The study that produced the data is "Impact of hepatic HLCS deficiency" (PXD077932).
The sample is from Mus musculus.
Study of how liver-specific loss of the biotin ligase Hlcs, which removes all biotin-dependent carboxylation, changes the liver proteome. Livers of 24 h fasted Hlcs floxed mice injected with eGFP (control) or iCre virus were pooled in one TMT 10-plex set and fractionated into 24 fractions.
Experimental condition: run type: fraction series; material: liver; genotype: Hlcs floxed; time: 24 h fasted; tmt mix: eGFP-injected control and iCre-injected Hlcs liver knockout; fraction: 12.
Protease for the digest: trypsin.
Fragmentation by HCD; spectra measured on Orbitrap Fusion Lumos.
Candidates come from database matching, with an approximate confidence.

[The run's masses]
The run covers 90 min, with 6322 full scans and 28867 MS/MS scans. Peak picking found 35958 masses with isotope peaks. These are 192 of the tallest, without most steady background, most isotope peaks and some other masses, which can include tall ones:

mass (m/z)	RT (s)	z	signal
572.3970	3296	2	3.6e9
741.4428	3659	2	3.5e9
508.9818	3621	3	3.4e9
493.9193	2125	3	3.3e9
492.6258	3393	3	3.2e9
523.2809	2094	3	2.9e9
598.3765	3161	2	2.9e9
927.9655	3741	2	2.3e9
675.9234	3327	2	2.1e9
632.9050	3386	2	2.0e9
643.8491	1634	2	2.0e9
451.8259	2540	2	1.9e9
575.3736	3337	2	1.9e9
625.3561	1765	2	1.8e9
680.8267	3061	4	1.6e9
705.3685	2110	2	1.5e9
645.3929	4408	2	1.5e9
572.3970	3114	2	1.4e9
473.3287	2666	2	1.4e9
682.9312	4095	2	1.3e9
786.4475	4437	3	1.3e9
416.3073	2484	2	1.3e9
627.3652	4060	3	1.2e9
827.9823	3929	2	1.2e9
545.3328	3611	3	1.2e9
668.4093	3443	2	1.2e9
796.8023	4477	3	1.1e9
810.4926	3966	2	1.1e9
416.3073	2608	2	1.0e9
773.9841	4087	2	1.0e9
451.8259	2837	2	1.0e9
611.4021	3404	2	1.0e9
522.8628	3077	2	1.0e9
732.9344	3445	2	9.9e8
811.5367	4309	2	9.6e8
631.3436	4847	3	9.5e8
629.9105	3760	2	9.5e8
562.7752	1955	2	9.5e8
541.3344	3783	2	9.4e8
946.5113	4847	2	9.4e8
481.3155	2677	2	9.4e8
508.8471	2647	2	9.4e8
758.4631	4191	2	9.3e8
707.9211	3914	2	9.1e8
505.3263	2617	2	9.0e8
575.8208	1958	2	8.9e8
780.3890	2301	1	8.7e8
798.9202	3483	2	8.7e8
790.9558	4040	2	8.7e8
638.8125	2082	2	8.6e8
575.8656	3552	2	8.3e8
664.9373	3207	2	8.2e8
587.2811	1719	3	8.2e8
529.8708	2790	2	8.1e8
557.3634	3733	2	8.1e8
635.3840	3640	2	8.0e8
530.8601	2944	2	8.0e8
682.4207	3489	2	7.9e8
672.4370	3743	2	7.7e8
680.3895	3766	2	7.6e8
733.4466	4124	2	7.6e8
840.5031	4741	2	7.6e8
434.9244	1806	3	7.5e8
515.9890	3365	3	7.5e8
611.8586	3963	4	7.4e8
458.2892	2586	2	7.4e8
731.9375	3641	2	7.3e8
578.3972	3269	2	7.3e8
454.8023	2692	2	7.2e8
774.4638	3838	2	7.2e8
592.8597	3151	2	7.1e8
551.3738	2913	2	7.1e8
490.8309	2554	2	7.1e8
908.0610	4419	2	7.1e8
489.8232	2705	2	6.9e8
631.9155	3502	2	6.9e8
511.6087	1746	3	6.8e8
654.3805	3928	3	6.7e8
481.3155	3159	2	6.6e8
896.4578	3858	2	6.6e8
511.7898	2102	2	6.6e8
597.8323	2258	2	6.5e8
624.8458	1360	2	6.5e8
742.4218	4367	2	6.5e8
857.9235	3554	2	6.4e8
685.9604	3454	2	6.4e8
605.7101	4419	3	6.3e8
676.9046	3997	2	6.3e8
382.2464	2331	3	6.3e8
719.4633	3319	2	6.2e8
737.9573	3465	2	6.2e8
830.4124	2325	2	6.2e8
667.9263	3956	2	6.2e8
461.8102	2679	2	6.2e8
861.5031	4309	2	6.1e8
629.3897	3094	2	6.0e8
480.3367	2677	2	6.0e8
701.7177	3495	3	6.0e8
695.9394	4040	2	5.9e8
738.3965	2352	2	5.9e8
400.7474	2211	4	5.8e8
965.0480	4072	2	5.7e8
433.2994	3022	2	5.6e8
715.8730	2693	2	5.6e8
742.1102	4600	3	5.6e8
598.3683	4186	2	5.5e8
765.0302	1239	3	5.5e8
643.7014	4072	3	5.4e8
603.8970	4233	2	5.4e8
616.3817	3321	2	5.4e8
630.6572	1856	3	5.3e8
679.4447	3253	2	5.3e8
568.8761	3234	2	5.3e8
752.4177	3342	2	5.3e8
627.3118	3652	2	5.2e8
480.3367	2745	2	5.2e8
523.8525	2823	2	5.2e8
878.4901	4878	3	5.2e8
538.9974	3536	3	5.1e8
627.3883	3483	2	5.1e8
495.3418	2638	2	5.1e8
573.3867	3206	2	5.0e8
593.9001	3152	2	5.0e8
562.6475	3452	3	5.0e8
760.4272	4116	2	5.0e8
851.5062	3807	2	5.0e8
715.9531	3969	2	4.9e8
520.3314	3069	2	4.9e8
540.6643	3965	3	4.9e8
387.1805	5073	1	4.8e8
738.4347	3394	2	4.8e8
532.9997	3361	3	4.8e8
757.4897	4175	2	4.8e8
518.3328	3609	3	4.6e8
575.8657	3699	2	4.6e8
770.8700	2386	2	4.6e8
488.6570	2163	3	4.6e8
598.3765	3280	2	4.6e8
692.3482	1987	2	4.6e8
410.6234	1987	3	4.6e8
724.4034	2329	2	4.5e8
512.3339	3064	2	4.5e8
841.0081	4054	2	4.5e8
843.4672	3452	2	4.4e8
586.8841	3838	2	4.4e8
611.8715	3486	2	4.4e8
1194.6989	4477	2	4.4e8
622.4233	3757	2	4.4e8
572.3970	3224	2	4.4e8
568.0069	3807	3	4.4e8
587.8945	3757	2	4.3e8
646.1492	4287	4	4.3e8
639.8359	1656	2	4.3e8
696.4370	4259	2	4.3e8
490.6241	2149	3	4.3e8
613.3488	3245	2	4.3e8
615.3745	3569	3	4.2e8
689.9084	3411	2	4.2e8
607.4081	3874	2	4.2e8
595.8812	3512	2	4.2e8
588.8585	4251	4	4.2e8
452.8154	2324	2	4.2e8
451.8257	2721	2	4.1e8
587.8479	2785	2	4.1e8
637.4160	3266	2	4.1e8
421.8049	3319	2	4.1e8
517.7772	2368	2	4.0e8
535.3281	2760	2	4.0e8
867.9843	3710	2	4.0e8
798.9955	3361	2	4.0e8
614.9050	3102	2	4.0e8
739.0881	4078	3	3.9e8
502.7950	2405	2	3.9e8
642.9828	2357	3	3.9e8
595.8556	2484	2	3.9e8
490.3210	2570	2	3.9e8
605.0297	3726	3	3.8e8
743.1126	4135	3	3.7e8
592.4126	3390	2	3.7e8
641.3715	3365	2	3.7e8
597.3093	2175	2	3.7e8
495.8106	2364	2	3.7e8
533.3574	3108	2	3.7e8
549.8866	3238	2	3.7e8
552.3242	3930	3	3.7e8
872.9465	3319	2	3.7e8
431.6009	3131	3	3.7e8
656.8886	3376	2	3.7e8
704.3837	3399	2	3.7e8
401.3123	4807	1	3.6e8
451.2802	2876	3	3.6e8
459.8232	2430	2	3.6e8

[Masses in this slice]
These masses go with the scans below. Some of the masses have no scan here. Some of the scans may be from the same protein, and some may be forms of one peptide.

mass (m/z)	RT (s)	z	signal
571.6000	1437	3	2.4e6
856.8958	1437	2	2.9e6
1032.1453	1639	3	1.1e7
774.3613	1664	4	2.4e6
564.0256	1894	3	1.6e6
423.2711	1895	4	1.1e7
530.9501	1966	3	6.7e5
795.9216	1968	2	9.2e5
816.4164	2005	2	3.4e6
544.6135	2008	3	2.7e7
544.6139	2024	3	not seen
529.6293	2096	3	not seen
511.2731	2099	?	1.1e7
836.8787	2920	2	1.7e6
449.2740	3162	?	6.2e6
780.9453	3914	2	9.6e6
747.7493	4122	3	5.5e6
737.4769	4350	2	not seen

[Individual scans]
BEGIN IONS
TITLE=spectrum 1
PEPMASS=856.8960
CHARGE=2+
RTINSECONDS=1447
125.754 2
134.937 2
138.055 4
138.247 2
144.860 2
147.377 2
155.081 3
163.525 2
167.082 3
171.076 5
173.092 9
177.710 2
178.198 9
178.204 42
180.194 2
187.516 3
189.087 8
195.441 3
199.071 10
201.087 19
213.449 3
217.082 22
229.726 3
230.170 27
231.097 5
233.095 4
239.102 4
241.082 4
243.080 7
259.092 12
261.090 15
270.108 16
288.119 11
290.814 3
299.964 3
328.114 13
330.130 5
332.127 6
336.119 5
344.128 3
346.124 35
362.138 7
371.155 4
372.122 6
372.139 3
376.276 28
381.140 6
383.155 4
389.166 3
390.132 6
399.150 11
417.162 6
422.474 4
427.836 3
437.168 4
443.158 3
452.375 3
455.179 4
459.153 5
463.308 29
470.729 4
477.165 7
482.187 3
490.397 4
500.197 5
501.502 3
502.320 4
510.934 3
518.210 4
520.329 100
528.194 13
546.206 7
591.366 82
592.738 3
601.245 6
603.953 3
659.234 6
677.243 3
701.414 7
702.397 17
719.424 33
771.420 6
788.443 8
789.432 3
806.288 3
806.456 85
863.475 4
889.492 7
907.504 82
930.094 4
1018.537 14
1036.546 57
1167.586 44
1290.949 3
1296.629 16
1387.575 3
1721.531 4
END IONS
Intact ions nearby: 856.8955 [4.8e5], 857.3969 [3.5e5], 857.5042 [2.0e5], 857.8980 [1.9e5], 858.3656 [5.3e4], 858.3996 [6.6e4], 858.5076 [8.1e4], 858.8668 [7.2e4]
Proposed peptide: AESEEMETSQAGSK(tmt)
Match probability: 99%
Peaks accounted for: 376.276 (y1), 463.308 (y2), 520.329 (y3), 591.366 (y4), 719.424 (y5), 806.456 (y6), 907.504 (y7), 1036.546 (y8), 1167.586 (y9), 1296.629 (y10), 201.087 (b2), 288.119 (b3), 417.162 (b4), 546.206 (b5), 677.243 (b6), 806.288 (b7), 502.320 (y3-H2O), 701.414 (y5-H2O), 702.397 (y5-NH3), 788.443 (y6-H2O), 789.432 (y6-NH3), 889.492 (y7-H2O), 1018.537 (y8-H2O), 270.108 (b3-H2O), 399.150 (b4-H2O), 528.194 (b5-H2O), 659.234 (b6-H2O), 173.092 (a2), 389.166 (a4), 518.210 (a5), 171.076 (internal TS-H2O), 189.087 (internal TS), 199.071 (internal ES-H2O), 217.082 (internal ES), 231.097 (internal ET), 233.095 (internal EM-CO), 241.082 (internal EE-H2O), 243.080 (internal EM-H2O), 259.092 (internal EE), 261.090 (internal EM), 328.114 (internal ESE-H2O), 344.128 (internal MET-H2O), 346.124 (internal ESE), 362.138 (internal MET), 372.122 (internal EEM-H2O), 390.132 (internal EEM), 477.165 (internal SEEM), 230.170 (intact tag)

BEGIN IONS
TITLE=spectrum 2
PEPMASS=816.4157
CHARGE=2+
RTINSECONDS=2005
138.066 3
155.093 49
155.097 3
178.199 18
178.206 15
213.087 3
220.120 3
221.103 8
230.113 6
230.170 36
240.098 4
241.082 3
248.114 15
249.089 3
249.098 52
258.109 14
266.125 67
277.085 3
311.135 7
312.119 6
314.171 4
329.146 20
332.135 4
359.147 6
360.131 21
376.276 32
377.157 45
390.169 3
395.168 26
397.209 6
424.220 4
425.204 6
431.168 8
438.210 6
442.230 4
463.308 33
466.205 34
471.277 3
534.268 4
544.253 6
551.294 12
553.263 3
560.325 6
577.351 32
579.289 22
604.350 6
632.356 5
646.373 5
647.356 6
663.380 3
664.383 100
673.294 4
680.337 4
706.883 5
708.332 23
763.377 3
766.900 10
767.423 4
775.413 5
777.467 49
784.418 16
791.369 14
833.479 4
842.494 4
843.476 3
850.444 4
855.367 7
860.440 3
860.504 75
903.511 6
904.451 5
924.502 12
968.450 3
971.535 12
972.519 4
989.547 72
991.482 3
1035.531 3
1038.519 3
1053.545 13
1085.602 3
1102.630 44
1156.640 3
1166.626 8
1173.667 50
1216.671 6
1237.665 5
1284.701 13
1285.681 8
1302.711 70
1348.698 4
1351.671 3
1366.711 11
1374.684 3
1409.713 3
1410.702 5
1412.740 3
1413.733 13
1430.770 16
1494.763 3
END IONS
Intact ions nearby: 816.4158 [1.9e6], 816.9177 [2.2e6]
Proposed peptide: HQEALEM(ox)ISNSK(tmt)
Match probability: 99%
Peaks accounted for: 376.276 (y1), 463.308 (y2), 577.351 (y3), 664.383 (y4), 777.467 (y5), 924.502 (y6), 1053.545 (y7), 1166.626 (y8), 1237.665 (y9), 1366.711 (y10), 1494.763 (y11), 266.125 (b2), 395.168 (b3), 466.205 (b4), 579.289 (b5), 708.332 (b6), 855.367 (b7), 968.450 (b8), 560.325 (y3-NH3), 646.373 (y4-H2O), 647.356 (y4-NH3), 860.504 (y6-CH4SO), 989.547 (y7-CH4SO), 1035.531 (y7-H2O), 1102.630 (y8-CH4SO), 1173.667 (y9-CH4SO), 1302.711 (y10-CH4SO), 1348.698 (y10-H2O), 1430.770 (y11-CH4SO), 248.114 (b2-H2O), 249.098 (b2-NH3), 377.157 (b3-H2O), 791.369 (b7-CH4SO), 904.451 (b8-CH4SO), 991.482 (b9-CH4SO), 438.210 (a4), 551.294 (a5), 680.337 (a6), 784.418 (parent-CH4SO^2), 230.113 (internal QE-CO), 240.098 (internal QE-H2O), 249.089 (internal EM(ox)-CO), 258.109 (internal QE), 277.085 (internal EM(ox)), 311.135 (internal QEA-H2O), 314.171 (internal EAL), 329.146 (internal QEA), 390.169 (internal LEM(ox)), 442.230 (internal QEAL), 230.170 (intact tag)

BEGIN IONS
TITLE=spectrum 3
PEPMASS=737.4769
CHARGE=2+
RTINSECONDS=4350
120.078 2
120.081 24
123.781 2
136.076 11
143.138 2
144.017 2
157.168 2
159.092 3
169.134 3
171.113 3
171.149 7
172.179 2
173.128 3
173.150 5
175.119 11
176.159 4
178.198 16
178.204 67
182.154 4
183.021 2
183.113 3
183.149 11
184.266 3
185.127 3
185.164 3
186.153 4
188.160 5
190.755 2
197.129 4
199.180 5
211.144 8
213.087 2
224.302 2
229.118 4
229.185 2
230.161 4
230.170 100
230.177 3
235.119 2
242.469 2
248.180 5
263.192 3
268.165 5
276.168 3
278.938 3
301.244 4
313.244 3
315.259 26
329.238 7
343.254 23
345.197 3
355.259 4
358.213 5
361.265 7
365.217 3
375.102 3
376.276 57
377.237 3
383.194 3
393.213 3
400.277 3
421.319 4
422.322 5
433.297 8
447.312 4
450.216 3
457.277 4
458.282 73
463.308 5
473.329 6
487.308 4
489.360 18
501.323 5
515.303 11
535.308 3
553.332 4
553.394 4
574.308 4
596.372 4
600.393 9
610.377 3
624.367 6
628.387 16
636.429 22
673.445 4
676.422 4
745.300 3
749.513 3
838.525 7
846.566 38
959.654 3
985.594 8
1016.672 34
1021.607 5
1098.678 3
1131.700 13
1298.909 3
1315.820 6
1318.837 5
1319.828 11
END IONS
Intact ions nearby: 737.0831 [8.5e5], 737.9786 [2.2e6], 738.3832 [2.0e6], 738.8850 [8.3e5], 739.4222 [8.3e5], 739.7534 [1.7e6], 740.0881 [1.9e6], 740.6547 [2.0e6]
Proposed peptide: (tmt)-IN(deam)GLPIFLK(tmt)
Match probability: 99%
Peaks accounted for: 376.276 (y1), 489.360 (y2), 636.429 (y3), 749.513 (y4), 846.566 (y5), 959.654 (y6), 1016.672 (y7), 1131.700 (y8), 343.254 (b1), 458.282 (b2), 515.303 (b3), 628.387 (b4), 838.525 (b6), 985.594 (b7), 1098.678 (b8), 610.377 (b4-H2O), 315.259 (a1), 487.308 (a3), 600.393 (a4), 171.113 (internal GL), 183.149 (internal LP-CO), 211.144 (internal LP), 268.165 (internal GLP), 358.213 (internal PIF), 383.194 (internal N(deam)GLP), 120.081 (immonium F), 230.170 (intact tag)

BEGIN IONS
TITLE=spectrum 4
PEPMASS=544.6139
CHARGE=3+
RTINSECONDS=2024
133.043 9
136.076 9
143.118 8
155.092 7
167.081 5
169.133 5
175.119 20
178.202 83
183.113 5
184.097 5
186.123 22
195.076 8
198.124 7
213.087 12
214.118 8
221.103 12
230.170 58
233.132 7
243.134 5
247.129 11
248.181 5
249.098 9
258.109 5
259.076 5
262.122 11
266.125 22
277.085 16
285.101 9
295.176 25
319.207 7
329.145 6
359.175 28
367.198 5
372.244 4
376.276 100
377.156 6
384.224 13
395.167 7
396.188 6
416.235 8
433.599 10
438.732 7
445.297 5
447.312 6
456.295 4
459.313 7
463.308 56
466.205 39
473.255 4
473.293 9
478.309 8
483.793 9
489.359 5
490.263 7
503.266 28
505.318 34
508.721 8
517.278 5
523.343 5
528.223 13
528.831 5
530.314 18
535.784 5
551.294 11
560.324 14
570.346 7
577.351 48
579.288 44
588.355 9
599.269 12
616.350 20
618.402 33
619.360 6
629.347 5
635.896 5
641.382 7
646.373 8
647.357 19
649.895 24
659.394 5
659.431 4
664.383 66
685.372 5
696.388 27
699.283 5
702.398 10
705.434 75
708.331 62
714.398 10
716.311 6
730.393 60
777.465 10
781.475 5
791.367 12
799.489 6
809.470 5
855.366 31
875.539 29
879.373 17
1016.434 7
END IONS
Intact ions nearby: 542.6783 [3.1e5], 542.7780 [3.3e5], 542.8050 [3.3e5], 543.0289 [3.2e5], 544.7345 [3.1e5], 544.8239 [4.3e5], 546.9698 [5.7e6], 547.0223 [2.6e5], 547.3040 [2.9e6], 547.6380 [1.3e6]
The same neutral mass as scan 2, at another charge and at about the same time. The peaks in common include that scan's b5, b6, b7, y1, y2, y3, y4 and y5.
Proposed peptide: HQEALEM(ox)ISNSK(tmt)
Match probability: 99%
Peaks accounted for: 376.276 (y1), 463.308 (y2), 577.351 (y3), 664.383 (y4), 777.465 (y5), 266.125 (b2), 395.167 (b3), 466.205 (b4), 579.288 (b5), 708.331 (b6), 855.366 (b7), 445.297 (y2-H2O), 560.324 (y3-NH3), 646.373 (y4-H2O), 647.357 (y4-NH3), 249.098 (b2-NH3), 377.156 (b3-H2O), 791.367 (b7-CH4SO), 551.294 (a5), 329.145 (internal QEA), 230.170 (intact tag)

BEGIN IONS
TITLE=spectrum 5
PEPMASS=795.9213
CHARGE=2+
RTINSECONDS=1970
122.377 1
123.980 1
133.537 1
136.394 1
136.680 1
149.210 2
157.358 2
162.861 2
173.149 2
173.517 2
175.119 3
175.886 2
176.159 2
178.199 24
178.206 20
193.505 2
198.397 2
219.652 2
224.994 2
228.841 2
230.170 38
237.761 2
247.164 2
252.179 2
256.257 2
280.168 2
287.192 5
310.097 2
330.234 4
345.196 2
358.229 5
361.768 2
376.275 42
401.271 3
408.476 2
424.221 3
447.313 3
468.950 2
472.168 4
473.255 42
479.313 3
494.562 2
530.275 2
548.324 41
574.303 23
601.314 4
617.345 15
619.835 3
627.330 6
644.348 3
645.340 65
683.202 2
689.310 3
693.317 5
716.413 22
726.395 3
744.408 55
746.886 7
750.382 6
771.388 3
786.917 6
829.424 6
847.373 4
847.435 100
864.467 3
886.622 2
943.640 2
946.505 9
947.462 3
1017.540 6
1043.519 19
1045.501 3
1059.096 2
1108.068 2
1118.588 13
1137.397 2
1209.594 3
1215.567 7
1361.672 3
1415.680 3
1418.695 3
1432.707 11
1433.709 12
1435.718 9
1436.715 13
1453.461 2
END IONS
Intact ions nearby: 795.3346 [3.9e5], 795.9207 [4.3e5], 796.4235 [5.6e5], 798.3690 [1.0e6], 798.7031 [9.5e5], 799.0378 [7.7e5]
Proposed peptide: (tmt)-GADTAVPSDGDK(tmt)
Match probability: 99%
Peaks accounted for: 376.275 (y1), 548.324 (y3), 750.382 (y5), 847.435 (y6), 424.221 (y6^2), 946.505 (y7), 1017.540 (y8), 1118.588 (y9), 287.192 (b1), 358.229 (b2), 473.255 (b3), 574.303 (b4), 645.340 (b5), 744.408 (b6), 1043.519 (b9), 1215.567 (b11), 829.424 (y6-H2O), 627.330 (b5-H2O), 726.395 (b6-H2O), 330.234 (a2), 617.345 (a5), 716.413 (a6), 786.917 (parent-H2O^2), 472.168 (internal PSDGD), 230.170 (intact tag)

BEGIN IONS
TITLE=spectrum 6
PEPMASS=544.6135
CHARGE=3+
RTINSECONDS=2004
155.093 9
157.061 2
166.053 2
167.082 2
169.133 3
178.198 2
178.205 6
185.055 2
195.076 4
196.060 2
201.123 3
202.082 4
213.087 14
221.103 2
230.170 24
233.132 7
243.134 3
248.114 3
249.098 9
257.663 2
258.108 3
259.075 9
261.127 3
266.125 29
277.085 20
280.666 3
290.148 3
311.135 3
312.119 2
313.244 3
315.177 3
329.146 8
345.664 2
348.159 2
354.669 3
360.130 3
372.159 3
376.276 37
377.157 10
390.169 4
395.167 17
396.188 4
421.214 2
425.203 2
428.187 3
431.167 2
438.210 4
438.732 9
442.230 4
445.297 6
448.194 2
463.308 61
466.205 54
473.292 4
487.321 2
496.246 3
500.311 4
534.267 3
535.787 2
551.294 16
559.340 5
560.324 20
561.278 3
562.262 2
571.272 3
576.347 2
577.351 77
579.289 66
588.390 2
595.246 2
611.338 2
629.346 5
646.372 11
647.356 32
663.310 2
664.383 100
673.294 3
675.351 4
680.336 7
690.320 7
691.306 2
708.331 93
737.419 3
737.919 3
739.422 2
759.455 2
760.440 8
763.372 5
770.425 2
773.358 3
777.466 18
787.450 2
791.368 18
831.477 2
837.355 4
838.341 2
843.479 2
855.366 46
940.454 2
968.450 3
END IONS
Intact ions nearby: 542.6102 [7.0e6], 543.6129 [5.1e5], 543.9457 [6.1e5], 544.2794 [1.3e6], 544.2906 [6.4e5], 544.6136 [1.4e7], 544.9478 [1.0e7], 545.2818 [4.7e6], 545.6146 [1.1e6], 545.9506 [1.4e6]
The same precursor as scan 4 and at about the same time. The peaks in common include that scan's b5, b6, b7, y1, y2, y3, y4 and y5.
Proposed peptide: HQEALEM(ox)ISNSK(tmt)
Match probability: 99%
Peaks accounted for: 376.276 (y1), 463.308 (y2), 577.351 (y3), 664.383 (y4), 777.466 (y5), 266.125 (b2), 395.167 (b3), 466.205 (b4), 579.289 (b5), 290.148 (b5^2), 708.331 (b6), 354.669 (b6^2), 855.366 (b7), 428.187 (b7^2), 968.450 (b8), 445.297 (y2-H2O), 559.340 (y3-H2O), 560.324 (y3-NH3), 280.666 (y3-NH3^2), 646.372 (y4-H2O), 647.356 (y4-NH3), 759.455 (y5-H2O), 760.440 (y5-NH3), 675.351 (y10-NH3^2), 248.114 (b2-H2O), 249.098 (b2-NH3), 377.157 (b3-H2O), 448.194 (b4-H2O), 561.278 (b5-H2O), 562.262 (b5-NH3), 690.320 (b6-H2O), 691.306 (b6-NH3), 345.664 (b6-H2O^2), 791.368 (b7-CH4SO), 837.355 (b7-H2O), 838.341 (b7-NH3), 438.210 (a4), 551.294 (a5), 680.336 (a6), 940.454 (a8), 201.123 (internal IS), 202.082 (internal SN), 233.132 (internal M(ox)I-CO), 243.134 (internal LE), 258.108 (internal QE), 259.075 (internal EM(ox)-H2O), 261.127 (internal M(ox)I), 277.085 (internal EM(ox)), 311.135 (internal QEA-H2O), 329.146 (internal QEA), 348.159 (internal M(ox)IS), 372.159 (internal LEM(ox)-H2O), 390.169 (internal LEM(ox)), 442.230 (internal QEAL), 230.170 (intact tag)

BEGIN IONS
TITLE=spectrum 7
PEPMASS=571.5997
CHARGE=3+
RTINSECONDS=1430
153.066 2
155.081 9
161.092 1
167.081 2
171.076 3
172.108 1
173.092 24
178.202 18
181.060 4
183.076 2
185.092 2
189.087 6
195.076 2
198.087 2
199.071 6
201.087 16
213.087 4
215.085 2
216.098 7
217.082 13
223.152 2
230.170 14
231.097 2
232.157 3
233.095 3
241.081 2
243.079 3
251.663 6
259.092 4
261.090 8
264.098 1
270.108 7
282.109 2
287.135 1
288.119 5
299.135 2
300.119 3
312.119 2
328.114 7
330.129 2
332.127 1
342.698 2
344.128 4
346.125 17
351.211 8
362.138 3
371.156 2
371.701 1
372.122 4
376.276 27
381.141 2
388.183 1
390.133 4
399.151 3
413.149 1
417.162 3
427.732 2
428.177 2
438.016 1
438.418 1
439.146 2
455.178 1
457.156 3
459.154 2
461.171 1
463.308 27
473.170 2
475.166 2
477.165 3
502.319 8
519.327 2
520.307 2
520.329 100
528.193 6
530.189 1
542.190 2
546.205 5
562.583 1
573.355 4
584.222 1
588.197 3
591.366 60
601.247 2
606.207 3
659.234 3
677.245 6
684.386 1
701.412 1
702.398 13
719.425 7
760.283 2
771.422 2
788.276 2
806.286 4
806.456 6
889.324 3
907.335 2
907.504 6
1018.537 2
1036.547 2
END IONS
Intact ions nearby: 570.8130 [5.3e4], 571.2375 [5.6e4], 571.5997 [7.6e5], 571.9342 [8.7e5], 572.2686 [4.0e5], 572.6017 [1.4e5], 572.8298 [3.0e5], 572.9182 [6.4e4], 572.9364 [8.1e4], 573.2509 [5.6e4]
The same neutral mass as scan 1, at another charge and at about the same time. Recurring here: scan 1's y1, y2, y3, y4, y5, y6, y7 and y8.
Proposed peptide: AESEEMETSQAGSK(tmt)
Match probability: 99%
Peaks accounted for: 376.276 (y1), 463.308 (y2), 232.157 (y2^2), 520.329 (y3), 591.366 (y4), 719.425 (y5), 806.456 (y6), 907.504 (y7), 1036.547 (y8), 201.087 (b2), 288.119 (b3), 417.162 (b4), 546.205 (b5), 677.245 (b6), 806.286 (b7), 907.335 (b8), 223.152 (y2-H2O^2), 502.319 (y3-H2O), 251.663 (y3-H2O^2), 573.355 (y4-H2O), 701.412 (y5-H2O), 702.398 (y5-NH3), 351.211 (y5-H2O^2), 1018.537 (y8-H2O), 183.076 (b2-H2O), 270.108 (b3-H2O), 399.151 (b4-H2O), 528.193 (b5-H2O), 659.234 (b6-H2O), 788.276 (b7-H2O), 889.324 (b8-H2O), 173.092 (a2), 161.092 (internal TS-CO), 171.076 (internal TS-H2O), 189.087 (internal TS), 198.087 (internal SQ-H2O), 199.071 (internal ES-H2O), 213.087 (internal ET-H2O), 216.098 (internal SQ), 217.082 (internal ES), 231.097 (internal ET), 233.095 (internal EM-CO), 241.081 (internal EE-H2O), 243.079 (internal EM-H2O), 259.092 (internal EE), 261.090 (internal EM), 287.135 (internal SQA), 328.114 (internal ESE-H2O), 344.128 (internal MET-H2O), 346.125 (internal ESE), 362.138 (internal MET), 372.122 (internal EEM-H2O), 388.183 (internal TSQA), 390.133 (internal EEM), 475.166 (internal ESEE), 477.165 (internal SEEM), 230.170 (intact tag)

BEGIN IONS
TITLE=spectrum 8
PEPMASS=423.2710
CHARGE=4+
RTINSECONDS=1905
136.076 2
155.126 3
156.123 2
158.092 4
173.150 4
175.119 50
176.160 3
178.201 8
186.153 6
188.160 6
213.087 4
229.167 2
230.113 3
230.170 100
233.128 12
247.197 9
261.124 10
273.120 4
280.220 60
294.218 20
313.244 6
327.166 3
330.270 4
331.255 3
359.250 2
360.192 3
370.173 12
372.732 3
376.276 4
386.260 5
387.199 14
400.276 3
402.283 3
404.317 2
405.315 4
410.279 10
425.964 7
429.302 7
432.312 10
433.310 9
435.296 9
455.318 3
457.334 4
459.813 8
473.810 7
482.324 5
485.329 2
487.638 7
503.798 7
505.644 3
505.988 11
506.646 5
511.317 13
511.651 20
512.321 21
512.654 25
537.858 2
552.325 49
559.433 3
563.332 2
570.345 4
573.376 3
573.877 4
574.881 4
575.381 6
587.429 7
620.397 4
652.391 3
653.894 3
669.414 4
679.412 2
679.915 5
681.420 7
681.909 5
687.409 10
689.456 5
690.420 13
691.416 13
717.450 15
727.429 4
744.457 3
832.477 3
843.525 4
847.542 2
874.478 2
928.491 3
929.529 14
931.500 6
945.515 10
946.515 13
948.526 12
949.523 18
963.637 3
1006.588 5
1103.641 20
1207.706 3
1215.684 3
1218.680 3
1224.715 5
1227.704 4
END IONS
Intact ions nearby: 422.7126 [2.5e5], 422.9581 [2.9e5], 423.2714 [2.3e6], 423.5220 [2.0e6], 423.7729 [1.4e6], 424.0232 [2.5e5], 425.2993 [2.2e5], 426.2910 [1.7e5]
Proposed peptide: (tmt)-K(tmt)PYVK(tmt)PDR
Match probability: 99%
Peaks accounted for: 175.119 (y1), 387.199 (y3), 744.457 (y4), 372.732 (y4^2), 843.525 (y5), 1006.588 (y6), 503.798 (y6^2), 1103.641 (y7), 552.325 (y7^2), 587.429 (b1), 294.218 (b1^2), 847.542 (b3), 473.810 (b4^2), 435.296 (b5^3), 505.988 (b7^3), 158.092 (y1-NH3), 273.120 (y2-NH3), 370.173 (y3-NH3), 727.429 (y4-NH3), 559.433 (a1), 360.192 (internal PYV), 570.345 (internal K(tmt)PD), 620.397 (internal YVK(tmt)), 669.414 (internal VK(tmt)PD), 717.450 (internal PYVK(tmt)), 929.529 (internal PYVK(tmt)PD), 136.076 (immonium Y), 230.170 (intact tag)

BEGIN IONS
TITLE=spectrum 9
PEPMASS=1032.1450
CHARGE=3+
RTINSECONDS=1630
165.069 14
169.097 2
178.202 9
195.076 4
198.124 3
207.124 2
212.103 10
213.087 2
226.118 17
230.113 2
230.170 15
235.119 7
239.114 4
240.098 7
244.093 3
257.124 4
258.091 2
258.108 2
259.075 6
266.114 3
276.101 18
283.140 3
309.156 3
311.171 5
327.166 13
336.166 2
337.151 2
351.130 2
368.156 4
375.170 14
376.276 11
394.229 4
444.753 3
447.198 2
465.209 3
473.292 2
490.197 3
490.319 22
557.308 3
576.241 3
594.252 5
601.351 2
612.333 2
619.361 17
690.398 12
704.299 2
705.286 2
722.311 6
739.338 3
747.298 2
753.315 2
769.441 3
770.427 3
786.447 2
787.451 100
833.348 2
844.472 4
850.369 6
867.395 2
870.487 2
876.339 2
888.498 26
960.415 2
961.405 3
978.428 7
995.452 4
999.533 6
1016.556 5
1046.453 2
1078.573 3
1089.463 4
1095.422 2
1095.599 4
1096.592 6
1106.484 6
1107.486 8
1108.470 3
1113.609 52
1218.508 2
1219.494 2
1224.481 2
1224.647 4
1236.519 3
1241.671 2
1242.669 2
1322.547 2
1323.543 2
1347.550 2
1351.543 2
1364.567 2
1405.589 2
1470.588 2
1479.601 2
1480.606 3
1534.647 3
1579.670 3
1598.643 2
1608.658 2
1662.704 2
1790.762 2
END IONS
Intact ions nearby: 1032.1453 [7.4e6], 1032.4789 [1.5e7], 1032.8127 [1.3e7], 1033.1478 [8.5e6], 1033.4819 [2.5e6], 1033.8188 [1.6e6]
Proposed peptide: M(ox)QVDQEEPHTEEQQQQPQTPAENK(tmt)
Match probability: 99%
Peaks accounted for: 376.276 (y1), 490.319 (y2), 619.361 (y3), 690.398 (y4), 787.451 (y5), 394.229 (y5^2), 888.498 (y6), 444.753 (y6^2), 1016.556 (y7), 1113.609 (y8), 557.308 (y8^2), 1241.671 (y9), 276.101 (b2), 375.170 (b3), 490.197 (b4), 747.298 (b6), 876.339 (b7), 473.292 (y2-NH3), 601.351 (y3-H2O), 769.441 (y5-H2O), 770.427 (y5-NH3), 870.487 (y6-H2O), 999.533 (y7-NH3), 1095.599 (y8-H2O), 1096.592 (y8-NH3), 1224.647 (y9-NH3), 612.333 (y9-H2O^2), 212.103 (b2-CH4SO), 258.091 (b2-H2O), 259.075 (b2-NH3), 311.171 (b3-CH4SO), 1046.453 (b9-CH4SO), 1405.589 (b12-CH4SO), 169.097 (internal PA), 198.124 (internal QP-CO), 207.124 (internal PH-CO), 226.118 (internal QP), 230.113 (internal QT), 235.119 (internal PH), 239.114 (internal HT), 240.098 (internal QE-H2O), 244.093 (internal DQ), 257.124 (internal QQ), 258.108 (internal QE), 309.156 (internal PQT-H2O), 327.166 (internal PQT), 336.166 (internal PHT), 368.156 (internal HTE), 465.209 (internal EPHT), 594.252 (internal PHTEE), 722.311 (internal PHTEEQ), 230.170 (intact tag), 1242.669 (y9 13C)

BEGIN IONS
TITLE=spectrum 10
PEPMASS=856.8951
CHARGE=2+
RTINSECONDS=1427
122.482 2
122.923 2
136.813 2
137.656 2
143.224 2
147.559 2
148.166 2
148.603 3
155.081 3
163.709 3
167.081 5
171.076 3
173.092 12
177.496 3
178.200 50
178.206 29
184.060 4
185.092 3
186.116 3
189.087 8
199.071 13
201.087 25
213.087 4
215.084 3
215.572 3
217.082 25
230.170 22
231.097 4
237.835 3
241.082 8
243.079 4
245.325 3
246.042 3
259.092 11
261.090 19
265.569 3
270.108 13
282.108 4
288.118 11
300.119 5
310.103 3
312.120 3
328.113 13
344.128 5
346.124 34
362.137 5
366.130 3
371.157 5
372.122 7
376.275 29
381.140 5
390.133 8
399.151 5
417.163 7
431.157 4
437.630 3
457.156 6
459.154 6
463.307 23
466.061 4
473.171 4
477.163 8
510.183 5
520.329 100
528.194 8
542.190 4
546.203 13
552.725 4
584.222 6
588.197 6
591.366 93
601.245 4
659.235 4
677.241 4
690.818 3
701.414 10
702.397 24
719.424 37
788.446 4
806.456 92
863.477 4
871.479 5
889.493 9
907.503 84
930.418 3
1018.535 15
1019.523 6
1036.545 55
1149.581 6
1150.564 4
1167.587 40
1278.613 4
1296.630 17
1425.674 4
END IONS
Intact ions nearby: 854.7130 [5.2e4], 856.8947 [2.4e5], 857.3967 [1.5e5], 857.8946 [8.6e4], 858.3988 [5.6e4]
Same neutral mass as scan 7, at another charge and at about the same time. Shared peaks include scan 7's y1, y2, y3, y4, y5, y6, y7 and y8.
Proposed peptide: AESEEMETSQAGSK(tmt)
Match probability: 99%
Peaks accounted for: 376.275 (y1), 463.307 (y2), 520.329 (y3), 591.366 (y4), 719.424 (y5), 806.456 (y6), 907.503 (y7), 1036.545 (y8), 1167.587 (y9), 1296.630 (y10), 1425.674 (y11), 201.087 (b2), 288.118 (b3), 417.163 (b4), 546.203 (b5), 677.241 (b6), 701.414 (y5-H2O), 702.397 (y5-NH3), 788.446 (y6-H2O), 889.493 (y7-H2O), 1018.535 (y8-H2O), 1019.523 (y8-NH3), 1149.581 (y9-H2O), 1150.564 (y9-NH3), 1278.613 (y10-H2O), 270.108 (b3-H2O), 399.151 (b4-H2O), 528.194 (b5-H2O), 659.235 (b6-H2O), 173.092 (a2), 171.076 (internal TS-H2O), 189.087 (internal TS), 199.071 (internal ES-H2O), 213.087 (internal ET-H2O), 217.082 (internal ES), 231.097 (internal ET), 241.082 (internal EE-H2O), 243.079 (internal EM-H2O), 259.092 (internal EE), 261.090 (internal EM), 328.113 (internal ESE-H2O), 344.128 (internal MET-H2O), 346.124 (internal ESE), 362.137 (internal MET), 372.122 (internal EEM-H2O), 390.133 (internal EEM), 477.163 (internal SEEM), 230.170 (intact tag)

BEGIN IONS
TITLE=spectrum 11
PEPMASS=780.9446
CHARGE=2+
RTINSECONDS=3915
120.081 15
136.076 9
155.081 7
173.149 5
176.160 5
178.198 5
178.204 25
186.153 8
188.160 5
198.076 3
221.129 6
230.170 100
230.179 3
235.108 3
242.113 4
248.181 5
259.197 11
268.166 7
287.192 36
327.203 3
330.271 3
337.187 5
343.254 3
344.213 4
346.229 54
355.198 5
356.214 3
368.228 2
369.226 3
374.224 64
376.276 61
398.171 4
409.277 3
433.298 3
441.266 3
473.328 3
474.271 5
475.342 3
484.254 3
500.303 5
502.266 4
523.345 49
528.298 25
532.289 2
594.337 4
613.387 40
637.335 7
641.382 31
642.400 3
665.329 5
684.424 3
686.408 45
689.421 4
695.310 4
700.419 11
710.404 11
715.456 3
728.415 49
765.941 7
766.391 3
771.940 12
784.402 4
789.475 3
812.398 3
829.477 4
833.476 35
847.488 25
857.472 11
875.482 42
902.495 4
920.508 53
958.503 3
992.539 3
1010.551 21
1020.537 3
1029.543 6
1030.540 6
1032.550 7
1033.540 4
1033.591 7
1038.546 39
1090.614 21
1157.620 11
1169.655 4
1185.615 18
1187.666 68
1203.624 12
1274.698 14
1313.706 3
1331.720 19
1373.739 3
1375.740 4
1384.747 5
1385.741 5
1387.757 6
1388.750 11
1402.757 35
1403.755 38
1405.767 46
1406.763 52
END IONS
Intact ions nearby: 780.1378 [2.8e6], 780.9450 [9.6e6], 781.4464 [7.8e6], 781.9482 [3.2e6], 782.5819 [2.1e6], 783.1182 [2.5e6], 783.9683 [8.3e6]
Proposed peptide: (tmt)-GSPGLSFYFK(tmt)
Match probability: 99%
Peaks accounted for: 376.276 (y1), 523.345 (y2), 686.408 (y3), 833.476 (y4), 920.508 (y5), 1033.591 (y6), 1090.614 (y7), 1187.666 (y8), 594.337 (y8^2), 1274.698 (y9), 287.192 (b1), 374.224 (b2), 528.298 (b4), 641.382 (b5), 728.415 (b6), 875.482 (b7), 1038.546 (b8), 1185.615 (b9), 902.495 (y5-H2O), 1169.655 (y8-H2O), 356.214 (b2-H2O), 710.404 (b6-H2O), 857.472 (b7-H2O), 1020.537 (b8-H2O), 259.197 (a1), 346.229 (a2), 500.303 (a4), 613.387 (a5), 700.419 (a6), 847.488 (a7), 1010.551 (a8), 1157.620 (a9), 771.940 (parent-H2O^2), 155.081 (internal PG), 235.108 (internal SF), 242.113 (internal SPG), 268.166 (internal PGL), 355.198 (internal SPGL), 398.171 (internal SFY), 502.266 (internal PGLSF), 665.329 (internal PGLSFY), 120.081 (immonium F), 136.076 (immonium Y), 230.170 (intact tag)

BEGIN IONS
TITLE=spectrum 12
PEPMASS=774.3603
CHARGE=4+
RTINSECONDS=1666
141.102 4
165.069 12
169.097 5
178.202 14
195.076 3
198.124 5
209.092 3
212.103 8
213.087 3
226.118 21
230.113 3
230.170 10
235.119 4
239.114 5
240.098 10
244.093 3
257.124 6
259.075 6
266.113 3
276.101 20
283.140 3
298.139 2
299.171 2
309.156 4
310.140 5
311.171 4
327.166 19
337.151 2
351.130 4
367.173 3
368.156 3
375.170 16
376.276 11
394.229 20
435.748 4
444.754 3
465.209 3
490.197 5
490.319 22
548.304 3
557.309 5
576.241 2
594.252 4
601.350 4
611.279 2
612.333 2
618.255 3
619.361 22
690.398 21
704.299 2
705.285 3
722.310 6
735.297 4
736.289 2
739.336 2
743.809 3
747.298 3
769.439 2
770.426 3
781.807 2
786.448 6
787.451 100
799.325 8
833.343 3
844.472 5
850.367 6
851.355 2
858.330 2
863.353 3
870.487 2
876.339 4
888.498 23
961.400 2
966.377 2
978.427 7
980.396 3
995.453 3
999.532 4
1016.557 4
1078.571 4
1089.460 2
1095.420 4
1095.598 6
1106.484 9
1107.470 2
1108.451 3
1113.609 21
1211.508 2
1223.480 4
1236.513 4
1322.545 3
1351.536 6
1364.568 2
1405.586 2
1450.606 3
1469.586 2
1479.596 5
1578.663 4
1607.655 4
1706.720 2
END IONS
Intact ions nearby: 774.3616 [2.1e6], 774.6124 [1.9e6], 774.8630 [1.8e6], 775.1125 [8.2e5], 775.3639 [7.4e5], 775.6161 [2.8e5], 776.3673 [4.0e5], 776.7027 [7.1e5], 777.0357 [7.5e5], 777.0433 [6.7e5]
Same neutral mass as scan 9, at another charge. Shared peaks include scan 9's y4, y5, y5^2, y6, y6^2, y7, y8 and y8^2.
Proposed peptide: M(ox)QVDQEEPHTEEQQQQPQTPAENK(tmt)
Match probability: 99%
Peaks accounted for: 376.276 (y1), 490.319 (y2), 619.361 (y3), 690.398 (y4), 787.451 (y5), 394.229 (y5^2), 888.498 (y6), 444.754 (y6^2), 1016.557 (y7), 1113.609 (y8), 557.309 (y8^2), 276.101 (b2), 375.170 (b3), 490.197 (b4), 618.255 (b5), 747.298 (b6), 876.339 (b7), 1211.508 (b10), 1469.586 (b12), 735.297 (b12^2), 799.325 (b13^2), 863.353 (b14^2), 601.350 (y3-H2O), 769.439 (y5-H2O), 770.426 (y5-NH3), 870.487 (y6-H2O), 435.748 (y6-H2O^2), 999.532 (y7-NH3), 1095.598 (y8-H2O), 548.304 (y8-H2O^2), 612.333 (y9-H2O^2), 212.103 (b2-CH4SO), 259.075 (b2-NH3), 311.171 (b3-CH4SO), 858.330 (b7-H2O), 1405.586 (b12-CH4SO), 141.102 (internal PA-CO), 169.097 (internal PA), 198.124 (internal QP-CO), 226.118 (internal QP), 230.113 (internal QT), 235.119 (internal PH), 239.114 (internal HT), 244.093 (internal DQ), 257.124 (internal QQ), 298.139 (internal PAE), 309.156 (internal PQT-H2O), 327.166 (internal PQT), 368.156 (internal HTE), 465.209 (internal EPHT), 594.252 (internal PHTEE), 722.310 (internal PHTEEQ), 230.170 (intact tag)

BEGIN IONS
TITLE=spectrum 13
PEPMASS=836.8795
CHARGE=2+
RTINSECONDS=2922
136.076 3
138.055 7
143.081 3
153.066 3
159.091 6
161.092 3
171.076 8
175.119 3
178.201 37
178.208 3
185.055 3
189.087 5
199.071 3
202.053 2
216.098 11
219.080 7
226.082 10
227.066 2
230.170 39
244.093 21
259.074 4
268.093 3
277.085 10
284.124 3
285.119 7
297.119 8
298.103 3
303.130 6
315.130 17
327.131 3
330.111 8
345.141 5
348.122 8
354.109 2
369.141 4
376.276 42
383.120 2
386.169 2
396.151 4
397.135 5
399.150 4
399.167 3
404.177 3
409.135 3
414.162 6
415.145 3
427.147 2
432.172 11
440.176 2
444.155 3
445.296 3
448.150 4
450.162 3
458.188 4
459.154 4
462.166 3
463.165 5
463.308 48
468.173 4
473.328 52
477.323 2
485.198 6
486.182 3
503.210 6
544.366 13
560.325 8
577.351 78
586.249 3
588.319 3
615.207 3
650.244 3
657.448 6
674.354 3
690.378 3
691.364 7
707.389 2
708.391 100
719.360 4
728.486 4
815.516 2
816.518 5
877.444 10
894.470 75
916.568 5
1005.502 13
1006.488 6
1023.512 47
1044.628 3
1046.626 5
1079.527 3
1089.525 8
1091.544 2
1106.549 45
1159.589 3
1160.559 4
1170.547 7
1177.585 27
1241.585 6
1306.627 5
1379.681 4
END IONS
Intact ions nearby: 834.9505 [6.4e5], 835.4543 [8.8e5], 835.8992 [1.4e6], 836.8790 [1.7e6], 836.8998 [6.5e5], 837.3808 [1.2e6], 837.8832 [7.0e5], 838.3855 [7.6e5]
Proposed peptide: STNEAM(ox)EWMNSK(tmt)
Match probability: 99%
Peaks accounted for: 376.276 (y1), 463.308 (y2), 577.351 (y3), 708.391 (y4), 894.470 (y5), 1023.512 (y6), 1170.547 (y7), 1241.585 (y8), 189.087 (b2), 303.130 (b3), 432.172 (b4), 503.210 (b5), 650.244 (b6), 445.296 (y2-H2O), 560.325 (y3-NH3), 690.378 (y4-H2O), 691.364 (y4-NH3), 877.444 (y5-NH3), 1005.502 (y6-H2O), 1006.488 (y6-NH3), 1106.549 (y7-CH4SO), 1177.585 (y8-CH4SO), 1306.627 (y9-CH4SO), 171.076 (b2-H2O), 285.119 (b3-H2O), 414.162 (b4-H2O), 415.145 (b4-NH3), 485.198 (b5-H2O), 486.182 (b5-NH3), 586.249 (b6-CH4SO), 161.092 (a2), 404.177 (a4), 216.098 (internal TN), 219.080 (internal AM(ox)), 226.082 (internal NE-H2O), 244.093 (internal NE), 259.074 (internal M(ox)E-H2O), 277.085 (internal M(ox)E), 297.119 (internal NEA-H2O), 315.130 (internal NEA), 327.131 (internal TNE-H2O), 330.111 (internal EAM(ox)-H2O), 345.141 (internal TNE), 348.122 (internal EAM(ox)), 462.166 (internal NEAM(ox)), 463.165 (internal M(ox)EW), 159.091 (immonium W), 230.170 (intact tag)

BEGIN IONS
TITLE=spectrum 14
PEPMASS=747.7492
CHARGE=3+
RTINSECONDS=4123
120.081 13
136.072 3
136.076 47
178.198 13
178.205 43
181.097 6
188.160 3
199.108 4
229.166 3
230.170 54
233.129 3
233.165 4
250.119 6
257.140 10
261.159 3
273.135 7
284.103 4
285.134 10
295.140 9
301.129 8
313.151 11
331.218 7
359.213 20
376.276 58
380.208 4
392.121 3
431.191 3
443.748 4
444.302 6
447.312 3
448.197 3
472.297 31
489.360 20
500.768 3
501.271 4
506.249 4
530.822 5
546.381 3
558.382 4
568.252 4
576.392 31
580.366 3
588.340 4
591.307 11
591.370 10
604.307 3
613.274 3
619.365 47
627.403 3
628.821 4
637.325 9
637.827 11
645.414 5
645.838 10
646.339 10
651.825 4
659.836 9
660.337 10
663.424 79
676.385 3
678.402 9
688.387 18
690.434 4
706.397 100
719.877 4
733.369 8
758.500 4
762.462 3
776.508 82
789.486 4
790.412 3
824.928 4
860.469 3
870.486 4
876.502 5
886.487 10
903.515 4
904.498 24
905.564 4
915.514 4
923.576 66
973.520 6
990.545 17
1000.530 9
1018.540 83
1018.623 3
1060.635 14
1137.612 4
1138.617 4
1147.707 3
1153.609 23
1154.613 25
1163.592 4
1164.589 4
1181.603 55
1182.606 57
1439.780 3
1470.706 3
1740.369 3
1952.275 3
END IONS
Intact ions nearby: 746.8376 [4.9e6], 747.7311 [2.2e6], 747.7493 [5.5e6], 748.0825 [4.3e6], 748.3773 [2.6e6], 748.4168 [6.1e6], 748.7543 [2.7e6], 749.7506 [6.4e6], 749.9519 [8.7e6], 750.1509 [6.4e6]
Proposed peptide: (tmt)-ELFSPTNYHFLSSLK(tmt)
Match probability: 99%
Peaks accounted for: 376.276 (y1), 489.360 (y2), 576.392 (y3), 663.424 (y4), 776.508 (y5), 923.576 (y6), 1060.635 (y7), 530.822 (y7^2), 359.213 (b1), 472.297 (b2), 619.365 (b3), 706.397 (b4), 904.498 (b6), 1018.540 (b7), 1181.603 (b8), 659.836 (b9^2), 733.369 (b10^2), 558.382 (y3-H2O), 645.414 (y4-H2O), 758.500 (y5-H2O), 905.564 (y6-H2O), 688.387 (b4-H2O), 886.487 (b6-H2O), 1000.530 (b7-H2O), 1163.592 (b8-H2O), 331.218 (a1), 444.302 (a2), 591.370 (a3), 678.402 (a4), 876.502 (a6), 990.545 (a7), 1153.609 (a8), 181.097 (internal PT-H2O), 199.108 (internal PT), 233.165 (internal LF-CO), 257.140 (internal HF-CO), 261.159 (internal LF), 273.135 (internal YH-CO), 285.134 (internal HF), 295.140 (internal PTN-H2O), 301.129 (internal YH), 313.151 (internal PTN), 448.197 (internal YHF), 613.274 (internal PTNYH), 120.081 (immonium F), 136.076 (immonium Y), 230.170 (intact tag), 660.337 (b9^2 13C), 1154.613 (a8 13C), 1164.589 (b8-H2O 13C), 1182.606 (b8 13C)

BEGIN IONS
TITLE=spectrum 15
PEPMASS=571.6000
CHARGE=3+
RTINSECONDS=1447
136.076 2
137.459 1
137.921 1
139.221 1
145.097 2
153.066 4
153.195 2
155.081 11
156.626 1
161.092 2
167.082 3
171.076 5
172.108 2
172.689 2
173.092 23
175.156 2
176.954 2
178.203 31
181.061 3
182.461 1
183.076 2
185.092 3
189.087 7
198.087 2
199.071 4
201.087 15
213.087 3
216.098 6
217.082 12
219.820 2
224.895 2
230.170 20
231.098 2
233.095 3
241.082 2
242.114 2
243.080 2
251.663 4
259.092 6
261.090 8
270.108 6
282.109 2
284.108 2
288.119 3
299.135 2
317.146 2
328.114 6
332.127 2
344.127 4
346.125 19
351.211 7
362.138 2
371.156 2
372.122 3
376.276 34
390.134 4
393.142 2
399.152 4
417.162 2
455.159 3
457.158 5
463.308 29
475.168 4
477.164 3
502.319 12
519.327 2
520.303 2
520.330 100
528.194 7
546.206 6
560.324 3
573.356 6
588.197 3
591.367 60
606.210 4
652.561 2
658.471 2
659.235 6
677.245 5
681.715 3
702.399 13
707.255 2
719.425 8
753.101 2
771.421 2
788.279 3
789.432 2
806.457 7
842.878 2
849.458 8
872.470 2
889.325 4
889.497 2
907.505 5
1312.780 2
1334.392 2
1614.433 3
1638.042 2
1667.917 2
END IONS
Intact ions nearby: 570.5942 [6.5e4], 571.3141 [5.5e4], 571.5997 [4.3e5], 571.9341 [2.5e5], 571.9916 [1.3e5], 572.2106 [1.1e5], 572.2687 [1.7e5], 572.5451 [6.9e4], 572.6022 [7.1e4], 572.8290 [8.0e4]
The same neutral mass as scan 1, in a different charge state and at about the same time. The peaks in common include scan 1's b6, y1, y2, y3, y4, y5, y6 and y7.
Proposed peptide: AESEEMETSQAGSK(tmt)
Match probability: 99%
Peaks accounted for: 376.276 (y1), 463.308 (y2), 520.330 (y3), 591.367 (y4), 719.425 (y5), 806.457 (y6), 907.505 (y7), 201.087 (b2), 288.119 (b3), 417.162 (b4), 546.206 (b5), 677.245 (b6), 502.319 (y3-H2O), 251.663 (y3-H2O^2), 573.356 (y4-H2O), 702.399 (y5-NH3), 351.211 (y5-H2O^2), 789.432 (y6-NH3), 889.497 (y7-H2O), 183.076 (b2-H2O), 270.108 (b3-H2O), 399.152 (b4-H2O), 528.194 (b5-H2O), 659.235 (b6-H2O), 788.279 (b7-H2O), 889.325 (b8-H2O), 173.092 (a2), 161.092 (internal TS-CO), 171.076 (internal TS-H2O), 189.087 (internal TS), 198.087 (internal SQ-H2O), 199.071 (internal ES-H2O), 213.087 (internal ET-H2O), 216.098 (internal SQ), 217.082 (internal ES), 231.098 (internal ET), 233.095 (internal EM-CO), 241.082 (internal EE-H2O), 243.080 (internal EM-H2O), 259.092 (internal EE), 261.090 (internal EM), 299.135 (internal TSQ-H2O), 317.146 (internal TSQ), 328.114 (internal ESE-H2O), 344.127 (internal MET-H2O), 346.125 (internal ESE), 362.138 (internal MET), 372.122 (internal EEM-H2O), 390.134 (internal EEM), 475.168 (internal ESEE), 477.164 (internal SEEM), 230.170 (intact tag)

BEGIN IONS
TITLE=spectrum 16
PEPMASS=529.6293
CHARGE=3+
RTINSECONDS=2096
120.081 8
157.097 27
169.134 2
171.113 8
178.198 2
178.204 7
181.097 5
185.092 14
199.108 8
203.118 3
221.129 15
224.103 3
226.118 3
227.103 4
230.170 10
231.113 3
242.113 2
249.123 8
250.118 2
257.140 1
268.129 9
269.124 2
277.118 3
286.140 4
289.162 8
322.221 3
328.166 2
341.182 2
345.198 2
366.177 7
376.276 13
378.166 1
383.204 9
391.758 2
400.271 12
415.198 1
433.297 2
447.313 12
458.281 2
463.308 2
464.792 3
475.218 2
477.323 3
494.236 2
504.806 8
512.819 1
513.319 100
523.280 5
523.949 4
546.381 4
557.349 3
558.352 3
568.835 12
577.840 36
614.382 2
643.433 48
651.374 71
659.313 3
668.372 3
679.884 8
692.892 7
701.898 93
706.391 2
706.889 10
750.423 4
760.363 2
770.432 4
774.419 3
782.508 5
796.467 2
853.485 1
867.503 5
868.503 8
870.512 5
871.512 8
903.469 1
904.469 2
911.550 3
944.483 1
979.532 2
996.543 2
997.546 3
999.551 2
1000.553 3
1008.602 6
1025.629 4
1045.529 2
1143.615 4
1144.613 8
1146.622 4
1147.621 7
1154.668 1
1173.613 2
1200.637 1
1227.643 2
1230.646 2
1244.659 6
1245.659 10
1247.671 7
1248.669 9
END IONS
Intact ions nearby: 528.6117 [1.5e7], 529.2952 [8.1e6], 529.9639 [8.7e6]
Proposed peptide: SPTFEPERPVAK(tmt)
Match probability: 99%
Peaks accounted for: 376.276 (y1), 447.313 (y2), 546.381 (y3), 643.433 (y4), 322.221 (y4^2), 400.271 (y5^2), 464.792 (y6^2), 1025.629 (y7), 513.319 (y7^2), 1154.668 (y8), 577.840 (y8^2), 651.374 (y9^2), 701.898 (y10^2), 750.423 (y11^2), 185.092 (b2), 286.140 (b3), 782.508 (y5-NH3), 391.758 (y5-NH3^2), 911.550 (y6-NH3), 1008.602 (y7-NH3), 504.806 (y7-NH3^2), 568.835 (y8-H2O^2), 692.892 (y10-H2O^2), 268.129 (b3-H2O), 415.198 (b4-H2O), 157.097 (a2), 523.949 (parent-NH3^3), 171.113 (internal VA), 181.097 (internal PT-H2O), 199.108 (internal PT), 221.129 (internal TF-CO), 227.103 (internal EP), 231.113 (internal TF-H2O), 249.123 (internal TF), 277.118 (internal FE), 378.166 (internal TFE), 383.204 (internal PER), 475.218 (internal PTFE), 120.081 (immonium F), 230.170 (intact tag)

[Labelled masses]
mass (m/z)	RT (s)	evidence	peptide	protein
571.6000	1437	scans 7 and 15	AESEEMETSQAGSK(tmt)	Hspa4
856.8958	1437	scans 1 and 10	AESEEMETSQAGSK(tmt)	Hspa4
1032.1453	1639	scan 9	M(ox)QVDQEEPHTEEQQQQPQTPAENK(tmt)	Hspa4
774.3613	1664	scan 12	M(ox)QVDQEEPHTEEQQQQPQTPAENK(tmt)	Hspa4
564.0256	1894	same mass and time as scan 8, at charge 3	(tmt)-K(tmt)PYVK(tmt)PDR	Scrn3
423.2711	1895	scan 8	(tmt)-K(tmt)PYVK(tmt)PDR	Scrn3
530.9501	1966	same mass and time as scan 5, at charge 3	(tmt)-GADTAVPSDGDK(tmt)	Hspa4
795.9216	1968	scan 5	(tmt)-GADTAVPSDGDK(tmt)	Hspa4
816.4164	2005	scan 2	HQEALEM(ox)ISNSK(tmt)	Scrn3
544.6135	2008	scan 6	HQEALEM(ox)ISNSK(tmt)	Scrn3
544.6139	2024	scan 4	HQEALEM(ox)ISNSK(tmt)	Scrn3
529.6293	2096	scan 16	SPTFEPERPVAK(tmt)	Scrn3
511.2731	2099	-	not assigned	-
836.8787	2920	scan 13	STNEAM(ox)EWMNSK(tmt)	Hspa4
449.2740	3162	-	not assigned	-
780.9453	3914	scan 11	(tmt)-GSPGLSFYFK(tmt)	Manba
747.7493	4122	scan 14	(tmt)-ELFSPTNYHFLSSLK(tmt)	Manba
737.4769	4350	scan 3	(tmt)-IN(deam)GLPIFLK(tmt)	Manba

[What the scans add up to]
- Scans 1, 5, 7, 9, 10, 12, 13 and 15: 4 peptides of Heat shock 70 kDa protein 4 (Hspa4, Q61316). These scans cover residues 522-559, 738-749 and 822-833 of its 841 residues.
- Scans 2, 4, 6, 8 and 16: 3 peptides of Secernin-3 (Scrn3, Q3TMH2). These scans cover residues 324-343 and 351-362 of its 418 residues.
- Scans 3, 11 and 14: 3 peptides of Beta-mannosidase (Manba, Q8K2I4). These scans cover residues 335-353 and 780-794 of its 879 residues.